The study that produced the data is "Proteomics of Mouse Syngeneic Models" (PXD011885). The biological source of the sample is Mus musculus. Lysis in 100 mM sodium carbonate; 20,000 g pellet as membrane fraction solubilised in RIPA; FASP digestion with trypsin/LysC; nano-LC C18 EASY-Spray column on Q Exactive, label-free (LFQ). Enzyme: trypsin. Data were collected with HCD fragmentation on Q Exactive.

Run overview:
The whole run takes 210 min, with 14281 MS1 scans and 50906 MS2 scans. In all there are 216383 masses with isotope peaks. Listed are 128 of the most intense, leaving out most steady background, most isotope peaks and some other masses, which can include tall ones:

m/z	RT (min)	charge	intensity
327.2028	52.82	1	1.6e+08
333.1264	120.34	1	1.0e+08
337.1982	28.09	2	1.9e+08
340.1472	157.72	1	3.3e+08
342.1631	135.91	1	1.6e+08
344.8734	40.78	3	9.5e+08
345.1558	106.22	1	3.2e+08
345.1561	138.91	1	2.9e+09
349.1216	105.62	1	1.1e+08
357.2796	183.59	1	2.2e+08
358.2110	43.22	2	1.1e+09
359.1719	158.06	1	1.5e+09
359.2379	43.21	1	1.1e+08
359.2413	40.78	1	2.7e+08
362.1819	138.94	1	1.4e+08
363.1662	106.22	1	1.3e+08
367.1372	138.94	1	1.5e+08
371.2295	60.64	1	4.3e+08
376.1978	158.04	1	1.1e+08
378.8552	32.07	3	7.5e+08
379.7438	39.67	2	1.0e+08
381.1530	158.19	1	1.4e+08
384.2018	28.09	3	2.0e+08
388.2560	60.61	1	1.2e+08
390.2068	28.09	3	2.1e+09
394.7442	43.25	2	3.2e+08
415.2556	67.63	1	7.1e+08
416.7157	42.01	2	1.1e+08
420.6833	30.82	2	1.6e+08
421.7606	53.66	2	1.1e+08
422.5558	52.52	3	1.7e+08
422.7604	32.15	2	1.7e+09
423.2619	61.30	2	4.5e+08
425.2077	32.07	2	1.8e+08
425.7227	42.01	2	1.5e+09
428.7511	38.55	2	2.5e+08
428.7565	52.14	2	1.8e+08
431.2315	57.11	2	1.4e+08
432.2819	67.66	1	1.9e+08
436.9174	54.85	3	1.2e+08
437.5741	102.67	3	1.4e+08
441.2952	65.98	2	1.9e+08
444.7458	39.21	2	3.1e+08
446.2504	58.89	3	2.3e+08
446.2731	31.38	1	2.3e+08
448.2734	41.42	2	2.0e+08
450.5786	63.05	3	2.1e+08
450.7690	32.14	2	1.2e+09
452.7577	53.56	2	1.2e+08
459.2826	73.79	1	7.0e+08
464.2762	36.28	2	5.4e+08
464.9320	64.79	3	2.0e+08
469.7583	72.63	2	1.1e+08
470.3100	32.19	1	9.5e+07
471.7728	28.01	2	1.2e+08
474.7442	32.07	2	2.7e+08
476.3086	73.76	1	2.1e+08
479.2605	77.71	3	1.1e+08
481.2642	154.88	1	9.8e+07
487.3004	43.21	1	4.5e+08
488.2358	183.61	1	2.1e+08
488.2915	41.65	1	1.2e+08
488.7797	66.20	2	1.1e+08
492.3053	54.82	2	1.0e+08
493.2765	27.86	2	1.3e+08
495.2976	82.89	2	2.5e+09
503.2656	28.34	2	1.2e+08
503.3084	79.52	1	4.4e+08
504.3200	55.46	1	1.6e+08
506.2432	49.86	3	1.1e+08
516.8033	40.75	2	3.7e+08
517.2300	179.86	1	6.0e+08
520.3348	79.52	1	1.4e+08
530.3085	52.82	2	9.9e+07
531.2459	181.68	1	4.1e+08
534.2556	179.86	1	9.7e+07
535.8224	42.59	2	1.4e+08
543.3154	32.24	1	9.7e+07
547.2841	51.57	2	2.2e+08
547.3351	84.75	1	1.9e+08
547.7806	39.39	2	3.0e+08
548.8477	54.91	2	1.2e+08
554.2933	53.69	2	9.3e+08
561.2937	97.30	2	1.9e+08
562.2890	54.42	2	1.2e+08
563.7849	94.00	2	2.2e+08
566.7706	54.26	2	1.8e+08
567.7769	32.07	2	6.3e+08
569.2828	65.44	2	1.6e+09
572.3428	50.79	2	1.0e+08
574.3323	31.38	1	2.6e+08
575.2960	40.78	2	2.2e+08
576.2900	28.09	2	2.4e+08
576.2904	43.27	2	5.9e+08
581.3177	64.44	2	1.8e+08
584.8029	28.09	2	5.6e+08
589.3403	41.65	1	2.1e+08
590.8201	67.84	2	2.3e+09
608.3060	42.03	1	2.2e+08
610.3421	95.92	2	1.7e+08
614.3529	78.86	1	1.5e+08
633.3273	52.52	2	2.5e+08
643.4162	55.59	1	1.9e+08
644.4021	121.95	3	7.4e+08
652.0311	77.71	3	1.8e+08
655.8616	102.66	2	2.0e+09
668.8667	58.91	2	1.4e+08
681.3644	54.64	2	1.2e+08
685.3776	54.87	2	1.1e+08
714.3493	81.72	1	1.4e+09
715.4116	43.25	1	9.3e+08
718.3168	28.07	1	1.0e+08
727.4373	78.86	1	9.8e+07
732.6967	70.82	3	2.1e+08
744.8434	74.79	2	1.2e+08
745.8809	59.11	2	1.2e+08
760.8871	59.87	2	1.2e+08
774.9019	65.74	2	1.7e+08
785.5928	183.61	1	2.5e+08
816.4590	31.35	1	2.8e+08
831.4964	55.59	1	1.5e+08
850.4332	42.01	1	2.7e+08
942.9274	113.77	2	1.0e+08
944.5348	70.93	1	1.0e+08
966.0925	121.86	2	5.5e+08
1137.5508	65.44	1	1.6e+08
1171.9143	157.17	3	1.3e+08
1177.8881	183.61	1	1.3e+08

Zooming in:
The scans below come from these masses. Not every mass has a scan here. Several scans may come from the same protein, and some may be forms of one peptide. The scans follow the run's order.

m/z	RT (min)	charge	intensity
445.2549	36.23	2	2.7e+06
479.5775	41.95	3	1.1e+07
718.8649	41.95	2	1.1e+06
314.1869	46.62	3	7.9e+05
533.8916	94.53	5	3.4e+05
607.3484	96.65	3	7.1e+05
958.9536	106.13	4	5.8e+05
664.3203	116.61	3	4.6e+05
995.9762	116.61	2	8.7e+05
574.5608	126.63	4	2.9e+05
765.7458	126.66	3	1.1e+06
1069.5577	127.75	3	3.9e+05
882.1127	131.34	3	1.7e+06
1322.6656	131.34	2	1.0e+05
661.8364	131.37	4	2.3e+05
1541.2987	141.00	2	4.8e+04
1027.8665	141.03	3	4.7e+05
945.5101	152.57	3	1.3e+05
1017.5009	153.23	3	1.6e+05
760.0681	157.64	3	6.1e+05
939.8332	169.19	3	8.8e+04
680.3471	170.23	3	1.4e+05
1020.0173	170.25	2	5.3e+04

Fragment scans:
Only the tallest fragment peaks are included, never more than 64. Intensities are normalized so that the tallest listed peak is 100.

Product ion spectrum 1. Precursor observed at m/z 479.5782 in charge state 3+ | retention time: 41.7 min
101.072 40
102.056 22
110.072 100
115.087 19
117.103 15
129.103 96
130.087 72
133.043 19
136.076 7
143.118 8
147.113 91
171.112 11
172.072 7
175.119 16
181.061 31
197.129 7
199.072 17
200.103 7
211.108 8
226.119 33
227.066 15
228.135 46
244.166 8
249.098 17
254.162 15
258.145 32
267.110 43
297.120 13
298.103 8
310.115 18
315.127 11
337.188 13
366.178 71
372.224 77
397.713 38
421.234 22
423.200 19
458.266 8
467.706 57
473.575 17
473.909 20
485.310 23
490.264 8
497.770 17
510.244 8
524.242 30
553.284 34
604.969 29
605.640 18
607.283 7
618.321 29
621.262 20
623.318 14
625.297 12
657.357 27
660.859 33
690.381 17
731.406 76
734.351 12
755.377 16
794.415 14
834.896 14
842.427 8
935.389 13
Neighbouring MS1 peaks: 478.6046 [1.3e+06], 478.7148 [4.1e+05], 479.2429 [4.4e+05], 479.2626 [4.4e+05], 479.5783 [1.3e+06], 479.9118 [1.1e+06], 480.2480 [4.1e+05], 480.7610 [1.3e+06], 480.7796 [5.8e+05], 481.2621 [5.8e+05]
Labelled peaks: 110.072 [immonium H] | 129.103 [y1-H2O] | 147.113 [y1] | 372.224 [y3] | 130.087 [y1-NH3] | 467.706 [b9-H2O^2+] | 101.072 [a1] | 397.713 [y7^2+] | 553.284 [y10-NH3^2+] | 226.119 [int PQ] | 258.145 [y2-NH3] | 524.242 [b10-H2O^2+] | 657.357 [y6] | 485.310 [y4] | 473.909 [precursor-H2O^3+ M+1] | 423.200 [int LHGD] | 310.115 [int HGD] | 497.770 [y9^2+] | 473.575 [precursor-H2O^3+] | 227.066 [b2-NH3] | 794.415 [y7] | 297.120 [b3-H2O] | 935.389 [b9-NH3] | 625.297 [b6-H2O] | 315.127 [b3] | 298.103 [b3-NH3] | 200.103 [int AQ]
Likeliest peptide: QDAQSLHGDIPQK
Match confidence: confident, 99%
Also possible: none

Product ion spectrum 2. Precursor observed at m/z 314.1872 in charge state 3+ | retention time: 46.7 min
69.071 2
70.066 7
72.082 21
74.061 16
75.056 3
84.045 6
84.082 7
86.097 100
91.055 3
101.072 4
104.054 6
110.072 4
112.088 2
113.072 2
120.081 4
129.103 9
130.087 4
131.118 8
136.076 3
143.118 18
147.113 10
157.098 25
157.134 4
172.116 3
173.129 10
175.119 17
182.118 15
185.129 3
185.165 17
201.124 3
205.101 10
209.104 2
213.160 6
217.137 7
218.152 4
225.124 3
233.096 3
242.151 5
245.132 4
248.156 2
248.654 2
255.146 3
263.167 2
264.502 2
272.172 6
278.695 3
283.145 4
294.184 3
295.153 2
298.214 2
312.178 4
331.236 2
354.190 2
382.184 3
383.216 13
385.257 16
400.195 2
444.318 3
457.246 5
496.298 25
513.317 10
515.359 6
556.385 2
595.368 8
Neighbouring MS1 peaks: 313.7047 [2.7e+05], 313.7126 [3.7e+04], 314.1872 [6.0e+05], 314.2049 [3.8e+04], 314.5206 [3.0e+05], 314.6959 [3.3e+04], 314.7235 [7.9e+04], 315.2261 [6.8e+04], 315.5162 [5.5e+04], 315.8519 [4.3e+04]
Labelled peaks: 86.097 [immonium L/I] | 496.298 [y4] | 72.082 [immonium V] | 175.119 [y1] | 185.165 [int LV-CO] | 74.061 [a1] | 383.216 [y3] | 205.101 [a2] | 595.368 [y5] | 217.137 [int ML-CO] | 213.160 [int LV] | 104.054 [immonium M] | 157.134 [int IA-CO] | 110.072 [immonium H] | 312.178 [y2] | 245.132 [int ML] | 185.129 [int IA] | 233.096 [b2] | 248.654 [y4^2+] | 112.088 [immonium R-NH3] | 209.104 [int AH] | 295.153 [y2-NH3]
Likeliest peptide: TMLVIAHR
Match confidence: confident, 99%
Also possible: none

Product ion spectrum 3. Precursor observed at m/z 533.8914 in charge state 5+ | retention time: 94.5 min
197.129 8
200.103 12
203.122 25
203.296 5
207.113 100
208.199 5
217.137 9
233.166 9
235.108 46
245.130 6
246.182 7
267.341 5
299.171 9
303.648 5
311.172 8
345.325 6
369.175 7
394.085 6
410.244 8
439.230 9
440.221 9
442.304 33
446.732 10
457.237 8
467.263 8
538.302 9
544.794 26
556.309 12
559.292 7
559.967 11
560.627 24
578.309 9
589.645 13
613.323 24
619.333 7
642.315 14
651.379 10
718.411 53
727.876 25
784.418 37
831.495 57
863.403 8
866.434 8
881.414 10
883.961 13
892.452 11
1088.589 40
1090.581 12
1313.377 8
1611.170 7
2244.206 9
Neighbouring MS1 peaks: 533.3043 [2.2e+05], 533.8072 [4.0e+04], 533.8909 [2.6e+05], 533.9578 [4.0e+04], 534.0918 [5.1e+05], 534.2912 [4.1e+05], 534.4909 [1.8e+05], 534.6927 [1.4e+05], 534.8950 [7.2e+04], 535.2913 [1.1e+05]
Labelled peaks: 1088.589 [y9] | 784.418 [y13^2+] | 544.794 [y9^2+] | 727.876 [y12^2+] | 613.323 [y10^2+] | 642.315 [y5] | 883.961 [y15^2+] | 589.645 [y15^3+] | 556.309 [b6] | 892.452 [y7] | 651.379 [b7-H2O] | 446.732 [y7^2+] | 538.302 [b6-H2O] | 439.230 [b5-H2O] | 299.171 [int VAQ] | 457.237 [b5] | 369.175 [b4-NH3]
Likeliest peptide: QSVAAVLMVAQLTQHPVHIC(+57.02)HVAR
Match confidence: fairly confident, 90%
Also possible: none

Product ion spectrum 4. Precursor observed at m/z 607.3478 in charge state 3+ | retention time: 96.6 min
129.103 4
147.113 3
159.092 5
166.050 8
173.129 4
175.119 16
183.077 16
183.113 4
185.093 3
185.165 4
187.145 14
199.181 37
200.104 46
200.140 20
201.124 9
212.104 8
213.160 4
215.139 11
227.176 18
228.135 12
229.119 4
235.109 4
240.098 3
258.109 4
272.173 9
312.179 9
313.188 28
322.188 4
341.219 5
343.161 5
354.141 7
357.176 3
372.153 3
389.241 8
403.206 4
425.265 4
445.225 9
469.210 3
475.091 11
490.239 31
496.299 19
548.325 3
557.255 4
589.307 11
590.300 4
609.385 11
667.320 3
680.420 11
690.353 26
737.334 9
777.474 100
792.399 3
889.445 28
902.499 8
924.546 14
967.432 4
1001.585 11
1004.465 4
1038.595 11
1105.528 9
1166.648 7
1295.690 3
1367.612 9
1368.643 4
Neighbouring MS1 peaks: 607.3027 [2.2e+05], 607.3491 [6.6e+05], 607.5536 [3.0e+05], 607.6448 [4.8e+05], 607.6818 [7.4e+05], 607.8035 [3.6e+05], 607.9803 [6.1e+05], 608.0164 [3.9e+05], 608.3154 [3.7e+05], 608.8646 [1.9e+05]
Labelled peaks: 777.474 [y7] | 200.104 [b2] | 199.181 [int LL-CO] | 313.188 [b3] | 496.299 [y4] | 227.176 [int LL] | 183.077 [b2-NH3] | 175.119 [y1] | 924.546 [y8] | 1038.595 [y9] | 609.385 [y5] | 680.420 [y6] | 201.124 [int VE-CO] | 312.179 [y2] | 389.241 [y7^2+] | 354.141 [int EQN-H2O] | 1166.648 [y10] | 425.265 [y3] | 229.119 [int VE] | 322.188 [int AIH] | 258.109 [int EQ] | 185.165 [int LV-CO] | 213.160 [int LV] | 240.098 [int EQ-H2O] | 372.153 [int EQN] | 1295.690 [y11] | 357.176 [int VEQ]
Likeliest peptide: AQLLVEQNFPAIAIHR
Match confidence: confident, 99%
Also possible: none

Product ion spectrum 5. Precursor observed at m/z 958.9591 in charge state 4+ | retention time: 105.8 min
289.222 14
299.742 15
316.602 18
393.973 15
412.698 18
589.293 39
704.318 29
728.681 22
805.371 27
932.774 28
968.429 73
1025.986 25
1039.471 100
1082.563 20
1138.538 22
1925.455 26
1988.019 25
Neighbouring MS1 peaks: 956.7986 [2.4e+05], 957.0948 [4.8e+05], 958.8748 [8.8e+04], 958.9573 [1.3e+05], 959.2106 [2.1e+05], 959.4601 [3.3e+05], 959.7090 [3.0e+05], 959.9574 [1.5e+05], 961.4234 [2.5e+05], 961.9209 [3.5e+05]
Labelled peaks: 1039.471 [y9] | 968.429 [y8] | 589.293 [y5] | 704.318 [y6] | 805.371 [y7] | 1025.986 [b17^2+] | 1138.538 [y10]
Likeliest peptide: QFC(+57.02)HTVGYPC(+57.02)VVRPSYVLSGAAMNVAYTDGDLER
Match confidence: tentative, 60%
Also possible: none

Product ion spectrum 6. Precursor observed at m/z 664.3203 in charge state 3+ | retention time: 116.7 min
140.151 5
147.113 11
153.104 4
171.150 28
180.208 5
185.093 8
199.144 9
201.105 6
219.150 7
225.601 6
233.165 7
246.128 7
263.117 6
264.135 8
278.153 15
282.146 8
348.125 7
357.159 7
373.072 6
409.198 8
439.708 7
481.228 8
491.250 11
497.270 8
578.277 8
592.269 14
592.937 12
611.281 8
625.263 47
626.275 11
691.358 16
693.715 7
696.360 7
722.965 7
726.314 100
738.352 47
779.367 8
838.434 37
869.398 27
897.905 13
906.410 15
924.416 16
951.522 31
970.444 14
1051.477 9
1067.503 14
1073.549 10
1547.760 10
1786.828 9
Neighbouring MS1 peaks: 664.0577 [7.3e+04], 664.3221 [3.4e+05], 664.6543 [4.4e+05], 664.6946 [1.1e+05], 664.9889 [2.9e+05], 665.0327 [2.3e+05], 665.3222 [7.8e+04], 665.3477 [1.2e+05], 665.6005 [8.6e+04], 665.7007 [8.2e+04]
Labelled peaks: 625.263 [y5] | 738.352 [y6] | 171.150 [a2] | 869.398 [y7] | 278.153 [y2] | 1067.503 [y9] | 970.444 [y8] | 147.113 [y1] | 199.144 [b2] | 282.146 [int PPS] | 264.135 [int PPS-H2O] | 409.198 [y3] | 348.125 [int MTD]
Likeliest peptide: VVPPSPMTDPTMLTDMMK
Match confidence: confident, 99%
Also possible: none

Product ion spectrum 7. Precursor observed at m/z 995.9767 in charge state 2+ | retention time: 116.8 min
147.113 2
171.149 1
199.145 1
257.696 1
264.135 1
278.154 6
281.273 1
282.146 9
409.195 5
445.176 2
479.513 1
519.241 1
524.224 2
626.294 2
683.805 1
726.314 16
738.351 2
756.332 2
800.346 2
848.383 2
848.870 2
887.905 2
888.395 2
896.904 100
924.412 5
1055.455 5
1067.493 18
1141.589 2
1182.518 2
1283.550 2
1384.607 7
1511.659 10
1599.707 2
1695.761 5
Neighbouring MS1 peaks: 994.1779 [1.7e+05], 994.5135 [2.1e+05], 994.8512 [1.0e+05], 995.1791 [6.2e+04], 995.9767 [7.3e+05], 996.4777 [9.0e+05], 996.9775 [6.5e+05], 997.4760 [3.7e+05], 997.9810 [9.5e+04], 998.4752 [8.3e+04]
The same neutral mass as scan 6, at another charge and at about the same time. Recurring here: that scan's b2, y1, y2, y3, y6 and y9.
Labelled peaks: 896.904 [y16^2+] | 1067.493 [y9] | 1511.659 [y13] | 282.146 [int PPS] | 278.154 [y2] | 409.195 [y3] | 1695.761 [y15] | 1283.550 [y11] | 756.332 [y13^2+] | 147.113 [y1] | 445.176 [int PMTD] | 1182.518 [y10] | 524.224 [y4] | 848.383 [y15^2+] | 738.351 [y6] | 888.395 [y16-NH3^2+] | 887.905 [y16-H2O^2+] | 171.149 [a2] | 264.135 [int PPS-H2O] | 199.145 [b2]
Likeliest peptide: VVPPSPMTDPTMLTDMMK
Match confidence: confident, 99%
Also possible: none

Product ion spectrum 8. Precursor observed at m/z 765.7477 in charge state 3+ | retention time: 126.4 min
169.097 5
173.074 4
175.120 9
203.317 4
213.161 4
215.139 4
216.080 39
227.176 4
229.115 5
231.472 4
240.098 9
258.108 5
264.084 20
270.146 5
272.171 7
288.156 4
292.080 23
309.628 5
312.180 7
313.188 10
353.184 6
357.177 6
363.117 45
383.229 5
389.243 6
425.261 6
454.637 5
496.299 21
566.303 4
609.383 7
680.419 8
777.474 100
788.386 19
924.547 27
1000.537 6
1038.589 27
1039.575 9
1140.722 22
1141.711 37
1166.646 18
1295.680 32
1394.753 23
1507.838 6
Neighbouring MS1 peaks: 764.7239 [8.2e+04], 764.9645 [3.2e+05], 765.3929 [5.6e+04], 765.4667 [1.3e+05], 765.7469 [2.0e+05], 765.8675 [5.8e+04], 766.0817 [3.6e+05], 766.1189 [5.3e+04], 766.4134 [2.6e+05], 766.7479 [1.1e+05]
Relative to scan 4, this peptide measures about 475.20 Da heavier. Recurring here: scan 4's y5, y6, y7, y7^2+, y8, y9, y10 and y11. Moved by the same mass: that scan's b3 to 788.386 (b7 here).
Labelled peaks: 777.474 [y7] | 363.117 [b3] | 1295.680 [y11] | 924.547 [y8] | 1038.589 [y9] | 292.080 [b2] | 1394.753 [y12] | 496.299 [y4] | 264.084 [a2] | 788.386 [b7] | 1166.646 [y10] | 313.188 [int LAQ] | 240.098 [int EQ-H2O] | 175.120 [y1] | 680.419 [y6] | 312.180 [y2] | 609.383 [y5] | 357.177 [int VEQ] | 1507.838 [y13] | 1000.537 [b9] | 389.243 [y7^2+] | 425.261 [y3] | 258.108 [int EQ] | 169.097 [int PA] | 213.161 [int LV] | 227.176 [int LL]
Likeliest peptide: C(+57.02)MALAQLLVEQNFPAIAIHR
Match confidence: confident, 99%
Also possible: none

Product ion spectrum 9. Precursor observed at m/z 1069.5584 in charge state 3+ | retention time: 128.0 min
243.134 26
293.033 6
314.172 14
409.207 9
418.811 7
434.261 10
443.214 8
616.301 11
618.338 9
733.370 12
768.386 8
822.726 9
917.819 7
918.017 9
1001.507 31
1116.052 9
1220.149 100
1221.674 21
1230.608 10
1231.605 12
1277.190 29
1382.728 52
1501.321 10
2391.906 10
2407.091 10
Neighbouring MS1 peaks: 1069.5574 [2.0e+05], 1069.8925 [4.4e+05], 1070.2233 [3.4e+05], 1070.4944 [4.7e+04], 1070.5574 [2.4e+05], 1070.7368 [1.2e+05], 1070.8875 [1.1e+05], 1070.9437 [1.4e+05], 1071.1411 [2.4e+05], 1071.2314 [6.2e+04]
Labelled peaks: 1220.149 [y22^2+] | 1382.728 [y25^2+] | 1001.507 [y18^2+] | 243.134 [b2] | 314.172 [b3] | 733.370 [y7] | 1231.605 [y11 M+1] | 1230.608 [y11] | 618.338 [y6] | 443.214 [b4] | 768.386 [b7]
Likeliest peptide: LEAEPDLPLVQPVFITVDPERDDVAAMAR
Match confidence: fairly confident, 90%
Also possible: none

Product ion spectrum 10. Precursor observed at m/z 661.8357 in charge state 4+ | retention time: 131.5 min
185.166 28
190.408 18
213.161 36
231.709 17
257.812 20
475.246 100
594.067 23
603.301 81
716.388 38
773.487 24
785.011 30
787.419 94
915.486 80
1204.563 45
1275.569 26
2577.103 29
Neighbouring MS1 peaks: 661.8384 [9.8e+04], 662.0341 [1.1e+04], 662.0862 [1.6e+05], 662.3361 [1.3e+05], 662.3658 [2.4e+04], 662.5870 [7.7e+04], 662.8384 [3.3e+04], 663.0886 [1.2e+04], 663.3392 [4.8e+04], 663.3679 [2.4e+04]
Labelled peaks: 475.246 [y3] | 787.419 [y6] | 603.301 [y4] | 915.486 [y7] | 1204.563 [y9] | 716.388 [y5] | 213.161 [b2] | 185.166 [a2]
Likeliest peptide: VLILDEATSALDAQC(+57.02)EQALQNWR
Match confidence: fairly confident, 90%
Also possible: none

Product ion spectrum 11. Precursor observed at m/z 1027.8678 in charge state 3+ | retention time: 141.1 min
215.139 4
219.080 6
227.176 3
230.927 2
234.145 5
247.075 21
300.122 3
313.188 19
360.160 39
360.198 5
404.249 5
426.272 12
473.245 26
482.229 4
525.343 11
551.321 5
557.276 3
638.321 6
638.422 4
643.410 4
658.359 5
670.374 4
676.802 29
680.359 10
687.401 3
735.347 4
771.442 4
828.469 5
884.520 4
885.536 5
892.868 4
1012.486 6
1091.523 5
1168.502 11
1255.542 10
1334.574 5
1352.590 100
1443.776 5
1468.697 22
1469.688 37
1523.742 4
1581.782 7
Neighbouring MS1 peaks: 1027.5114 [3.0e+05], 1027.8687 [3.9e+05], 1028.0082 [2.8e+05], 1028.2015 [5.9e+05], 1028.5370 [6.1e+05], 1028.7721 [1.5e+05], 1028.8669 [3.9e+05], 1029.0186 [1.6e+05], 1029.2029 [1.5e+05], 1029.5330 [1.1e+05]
Labelled peaks: 1352.590 [y12] | 676.802 [y12^2+] | 313.188 [b3] | 426.272 [b4] | 1168.502 [y10] | 525.343 [b5] | 680.359 [y6] | 1255.542 [y11] | 234.145 [y2] | 1334.574 [y12-H2O] | 658.359 [int PLIGNY] | 551.321 [y5] | 404.249 [y4] | 884.520 [b8-H2O] | 638.422 [b6] | 215.139 [int LT] | 300.122 [int PSD] | 227.176 [int IL]
Likeliest peptide: AQILVLTYPLIGNYGIPSDEEDEFGLSK
Match confidence: fairly confident, 90%
Also possible: none

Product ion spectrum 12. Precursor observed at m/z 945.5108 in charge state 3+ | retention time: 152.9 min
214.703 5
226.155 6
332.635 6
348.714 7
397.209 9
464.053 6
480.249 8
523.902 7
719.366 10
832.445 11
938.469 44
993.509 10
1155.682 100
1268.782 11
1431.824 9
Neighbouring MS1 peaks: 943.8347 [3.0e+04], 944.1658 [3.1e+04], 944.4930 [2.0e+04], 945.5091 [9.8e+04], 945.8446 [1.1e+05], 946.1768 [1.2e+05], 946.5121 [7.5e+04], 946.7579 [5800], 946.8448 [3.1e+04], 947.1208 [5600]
Labelled peaks: 1155.682 [y11] | 938.469 [b9] | 832.445 [y8] | 1268.782 [y12] | 719.366 [y7] | 993.509 [b19-NH3^2+] | 397.209 [int PGLE] | 226.155 [int PK]
Likeliest peptide: C(+57.02)GPKPPPGFPGLETMLPLLLTAVSEGR
Match confidence: tentative, 60%
Also possible: none

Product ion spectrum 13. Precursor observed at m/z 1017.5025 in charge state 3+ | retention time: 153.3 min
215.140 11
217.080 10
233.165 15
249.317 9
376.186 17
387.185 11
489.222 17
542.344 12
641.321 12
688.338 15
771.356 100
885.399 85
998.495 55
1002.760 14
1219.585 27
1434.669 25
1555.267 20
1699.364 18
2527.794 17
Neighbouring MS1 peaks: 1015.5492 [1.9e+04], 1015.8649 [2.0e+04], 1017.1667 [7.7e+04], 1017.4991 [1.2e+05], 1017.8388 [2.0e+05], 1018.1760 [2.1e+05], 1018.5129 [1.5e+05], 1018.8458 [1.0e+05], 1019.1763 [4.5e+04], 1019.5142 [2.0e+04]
Labelled peaks: 771.356 [y7] | 885.399 [y8] | 998.495 [y9] | 489.222 [y4] | 215.140 [int TL] | 217.080 [int DT]
Likeliest peptide: LDTLVDFPISDLDMSEFLINPNAGPC(+57.02)R picked at isotope +1
Match confidence: tentative, 60%
Also possible: none

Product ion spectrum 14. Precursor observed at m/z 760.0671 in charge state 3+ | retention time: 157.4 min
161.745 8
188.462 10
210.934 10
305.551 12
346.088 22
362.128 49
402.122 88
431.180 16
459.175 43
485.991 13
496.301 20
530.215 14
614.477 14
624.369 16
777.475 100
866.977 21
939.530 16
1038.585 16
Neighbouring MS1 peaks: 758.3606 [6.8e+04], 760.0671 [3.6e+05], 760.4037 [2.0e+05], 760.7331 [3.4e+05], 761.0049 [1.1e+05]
Labelled peaks: 777.475 [y7] | 459.175 [b4] | 346.088 [b3] | 496.301 [y4] | 431.180 [a4] | 1038.585 [y9] | 530.215 [b5]
Likeliest peptide: C(+39.99)MALAQLLVEQNFPAIAIHR
Match confidence: tentative, 40%
Also possible: none

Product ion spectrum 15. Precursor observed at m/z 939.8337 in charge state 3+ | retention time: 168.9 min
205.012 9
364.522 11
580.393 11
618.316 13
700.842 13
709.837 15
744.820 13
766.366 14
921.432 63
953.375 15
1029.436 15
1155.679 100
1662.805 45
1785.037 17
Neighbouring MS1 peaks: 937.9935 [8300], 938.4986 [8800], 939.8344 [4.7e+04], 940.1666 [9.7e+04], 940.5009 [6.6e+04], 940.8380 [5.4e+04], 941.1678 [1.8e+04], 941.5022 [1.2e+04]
Labelled peaks: 1155.679 [y11] | 921.432 [b9] | 1662.805 [b16] | 709.837 [b14^2+] | 766.366 [b15-H2O^2+] | 700.842 [b14-H2O^2+] | 618.316 [y6]
Likeliest peptide: C(+39.99)GPKPPPGFPGLETMLPLLLTAVSEGR
Match confidence: doubtful, 35%
Also possible: none

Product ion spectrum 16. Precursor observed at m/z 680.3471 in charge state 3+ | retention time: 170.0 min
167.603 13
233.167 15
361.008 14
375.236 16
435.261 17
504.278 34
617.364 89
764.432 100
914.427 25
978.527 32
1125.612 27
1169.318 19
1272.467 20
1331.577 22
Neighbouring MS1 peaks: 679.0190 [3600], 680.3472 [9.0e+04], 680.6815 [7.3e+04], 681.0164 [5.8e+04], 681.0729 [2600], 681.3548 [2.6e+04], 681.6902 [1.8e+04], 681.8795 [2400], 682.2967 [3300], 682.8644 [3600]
Labelled peaks: 764.432 [y6] | 617.364 [y5] | 504.278 [y4] | 978.527 [y8] | 914.427 [b9] | 375.236 [y3]
Likeliest peptide: AGPSDMELLFDVFLETVR
Match confidence: fairly confident, 90%
Also possible: none

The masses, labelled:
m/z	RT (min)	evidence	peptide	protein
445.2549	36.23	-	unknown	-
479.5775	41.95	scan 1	QDAQSLHGDIPQK	Ddx21
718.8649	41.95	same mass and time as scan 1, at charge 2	QDAQSLHGDIPQK	Ddx21
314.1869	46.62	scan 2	TMLVIAHR	Tap2
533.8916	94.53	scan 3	QSVAAVLMVAQLTQHPVHIC(+57.02)HVAR	a variant or close relative of Cad
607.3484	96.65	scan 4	AQLLVEQNFPAIAIHR	Ddx39a (or a close relative)
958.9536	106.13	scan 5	QFC(+57.02)HTVGYPC(+57.02)VVRPSYVLSGAAMNVAYTDGDLER (uncertain)	Cad, if the peptide is right
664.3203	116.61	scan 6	VVPPSPMTDPTMLTDMMK	Emc3
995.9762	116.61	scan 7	VVPPSPMTDPTMLTDMMK	Emc3
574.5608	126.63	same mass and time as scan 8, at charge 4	C(+57.02)MALAQLLVEQNFPAIAIHR	Ddx39a
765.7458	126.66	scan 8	C(+57.02)MALAQLLVEQNFPAIAIHR	Ddx39a
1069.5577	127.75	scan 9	LEAEPDLPLVQPVFITVDPERDDVAAMAR	Sco2
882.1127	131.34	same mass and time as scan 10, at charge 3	VLILDEATSALDAQC(+57.02)EQALQNWR	Tap2
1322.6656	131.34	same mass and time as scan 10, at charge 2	VLILDEATSALDAQC(+57.02)EQALQNWR	Tap2
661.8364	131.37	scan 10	VLILDEATSALDAQC(+57.02)EQALQNWR	Tap2
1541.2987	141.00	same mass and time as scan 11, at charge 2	AQILVLTYPLIGNYGIPSDEEDEFGLSK	Cad
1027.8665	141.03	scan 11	AQILVLTYPLIGNYGIPSDEEDEFGLSK	Cad
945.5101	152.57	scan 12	C(+57.02)GPKPPPGFPGLETMLPLLLTAVSEGR (uncertain)	Cad, if the peptide is right
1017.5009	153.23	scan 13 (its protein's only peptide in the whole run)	LDTLVDFPISDLDMSEFLINPNAGPC(+57.02)R picked at isotope +1 (uncertain)	Usp15, if the peptide is right (rests on one peptide)
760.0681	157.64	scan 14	C(+39.99)MALAQLLVEQNFPAIAIHR (only a guess)	Ddx39a, if the peptide is right
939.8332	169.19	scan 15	C(+39.99)GPKPPPGFPGLETMLPLLLTAVSEGR (only a guess)	Cad, if the peptide is right
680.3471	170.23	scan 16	AGPSDMELLFDVFLETVR	Cad
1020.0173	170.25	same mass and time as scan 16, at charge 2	AGPSDMELLFDVFLETVR	Cad

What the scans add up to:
- Scans 2 and 10: 2 peptides of Antigen peptide transporter 2 (Tap2, P36371). These scans cover residues 626-648 and 654-661 of its 702 residues.
- Scans 3, 11 and 16: 3 peptides of Multifunctional protein CAD (Cad, B2RQC6) or of its close relatives. Scans 5, 12 and 15 may belong here too.
- Scans 4 and 8: 2 peptides of ATP-dependent RNA helicase DDX39A (Ddx39a, Q8VDW0). These scans cover residues 299-318 of its 427 residues. 1 of the peptides could also come from a close relative. Scan 14 may belong here too.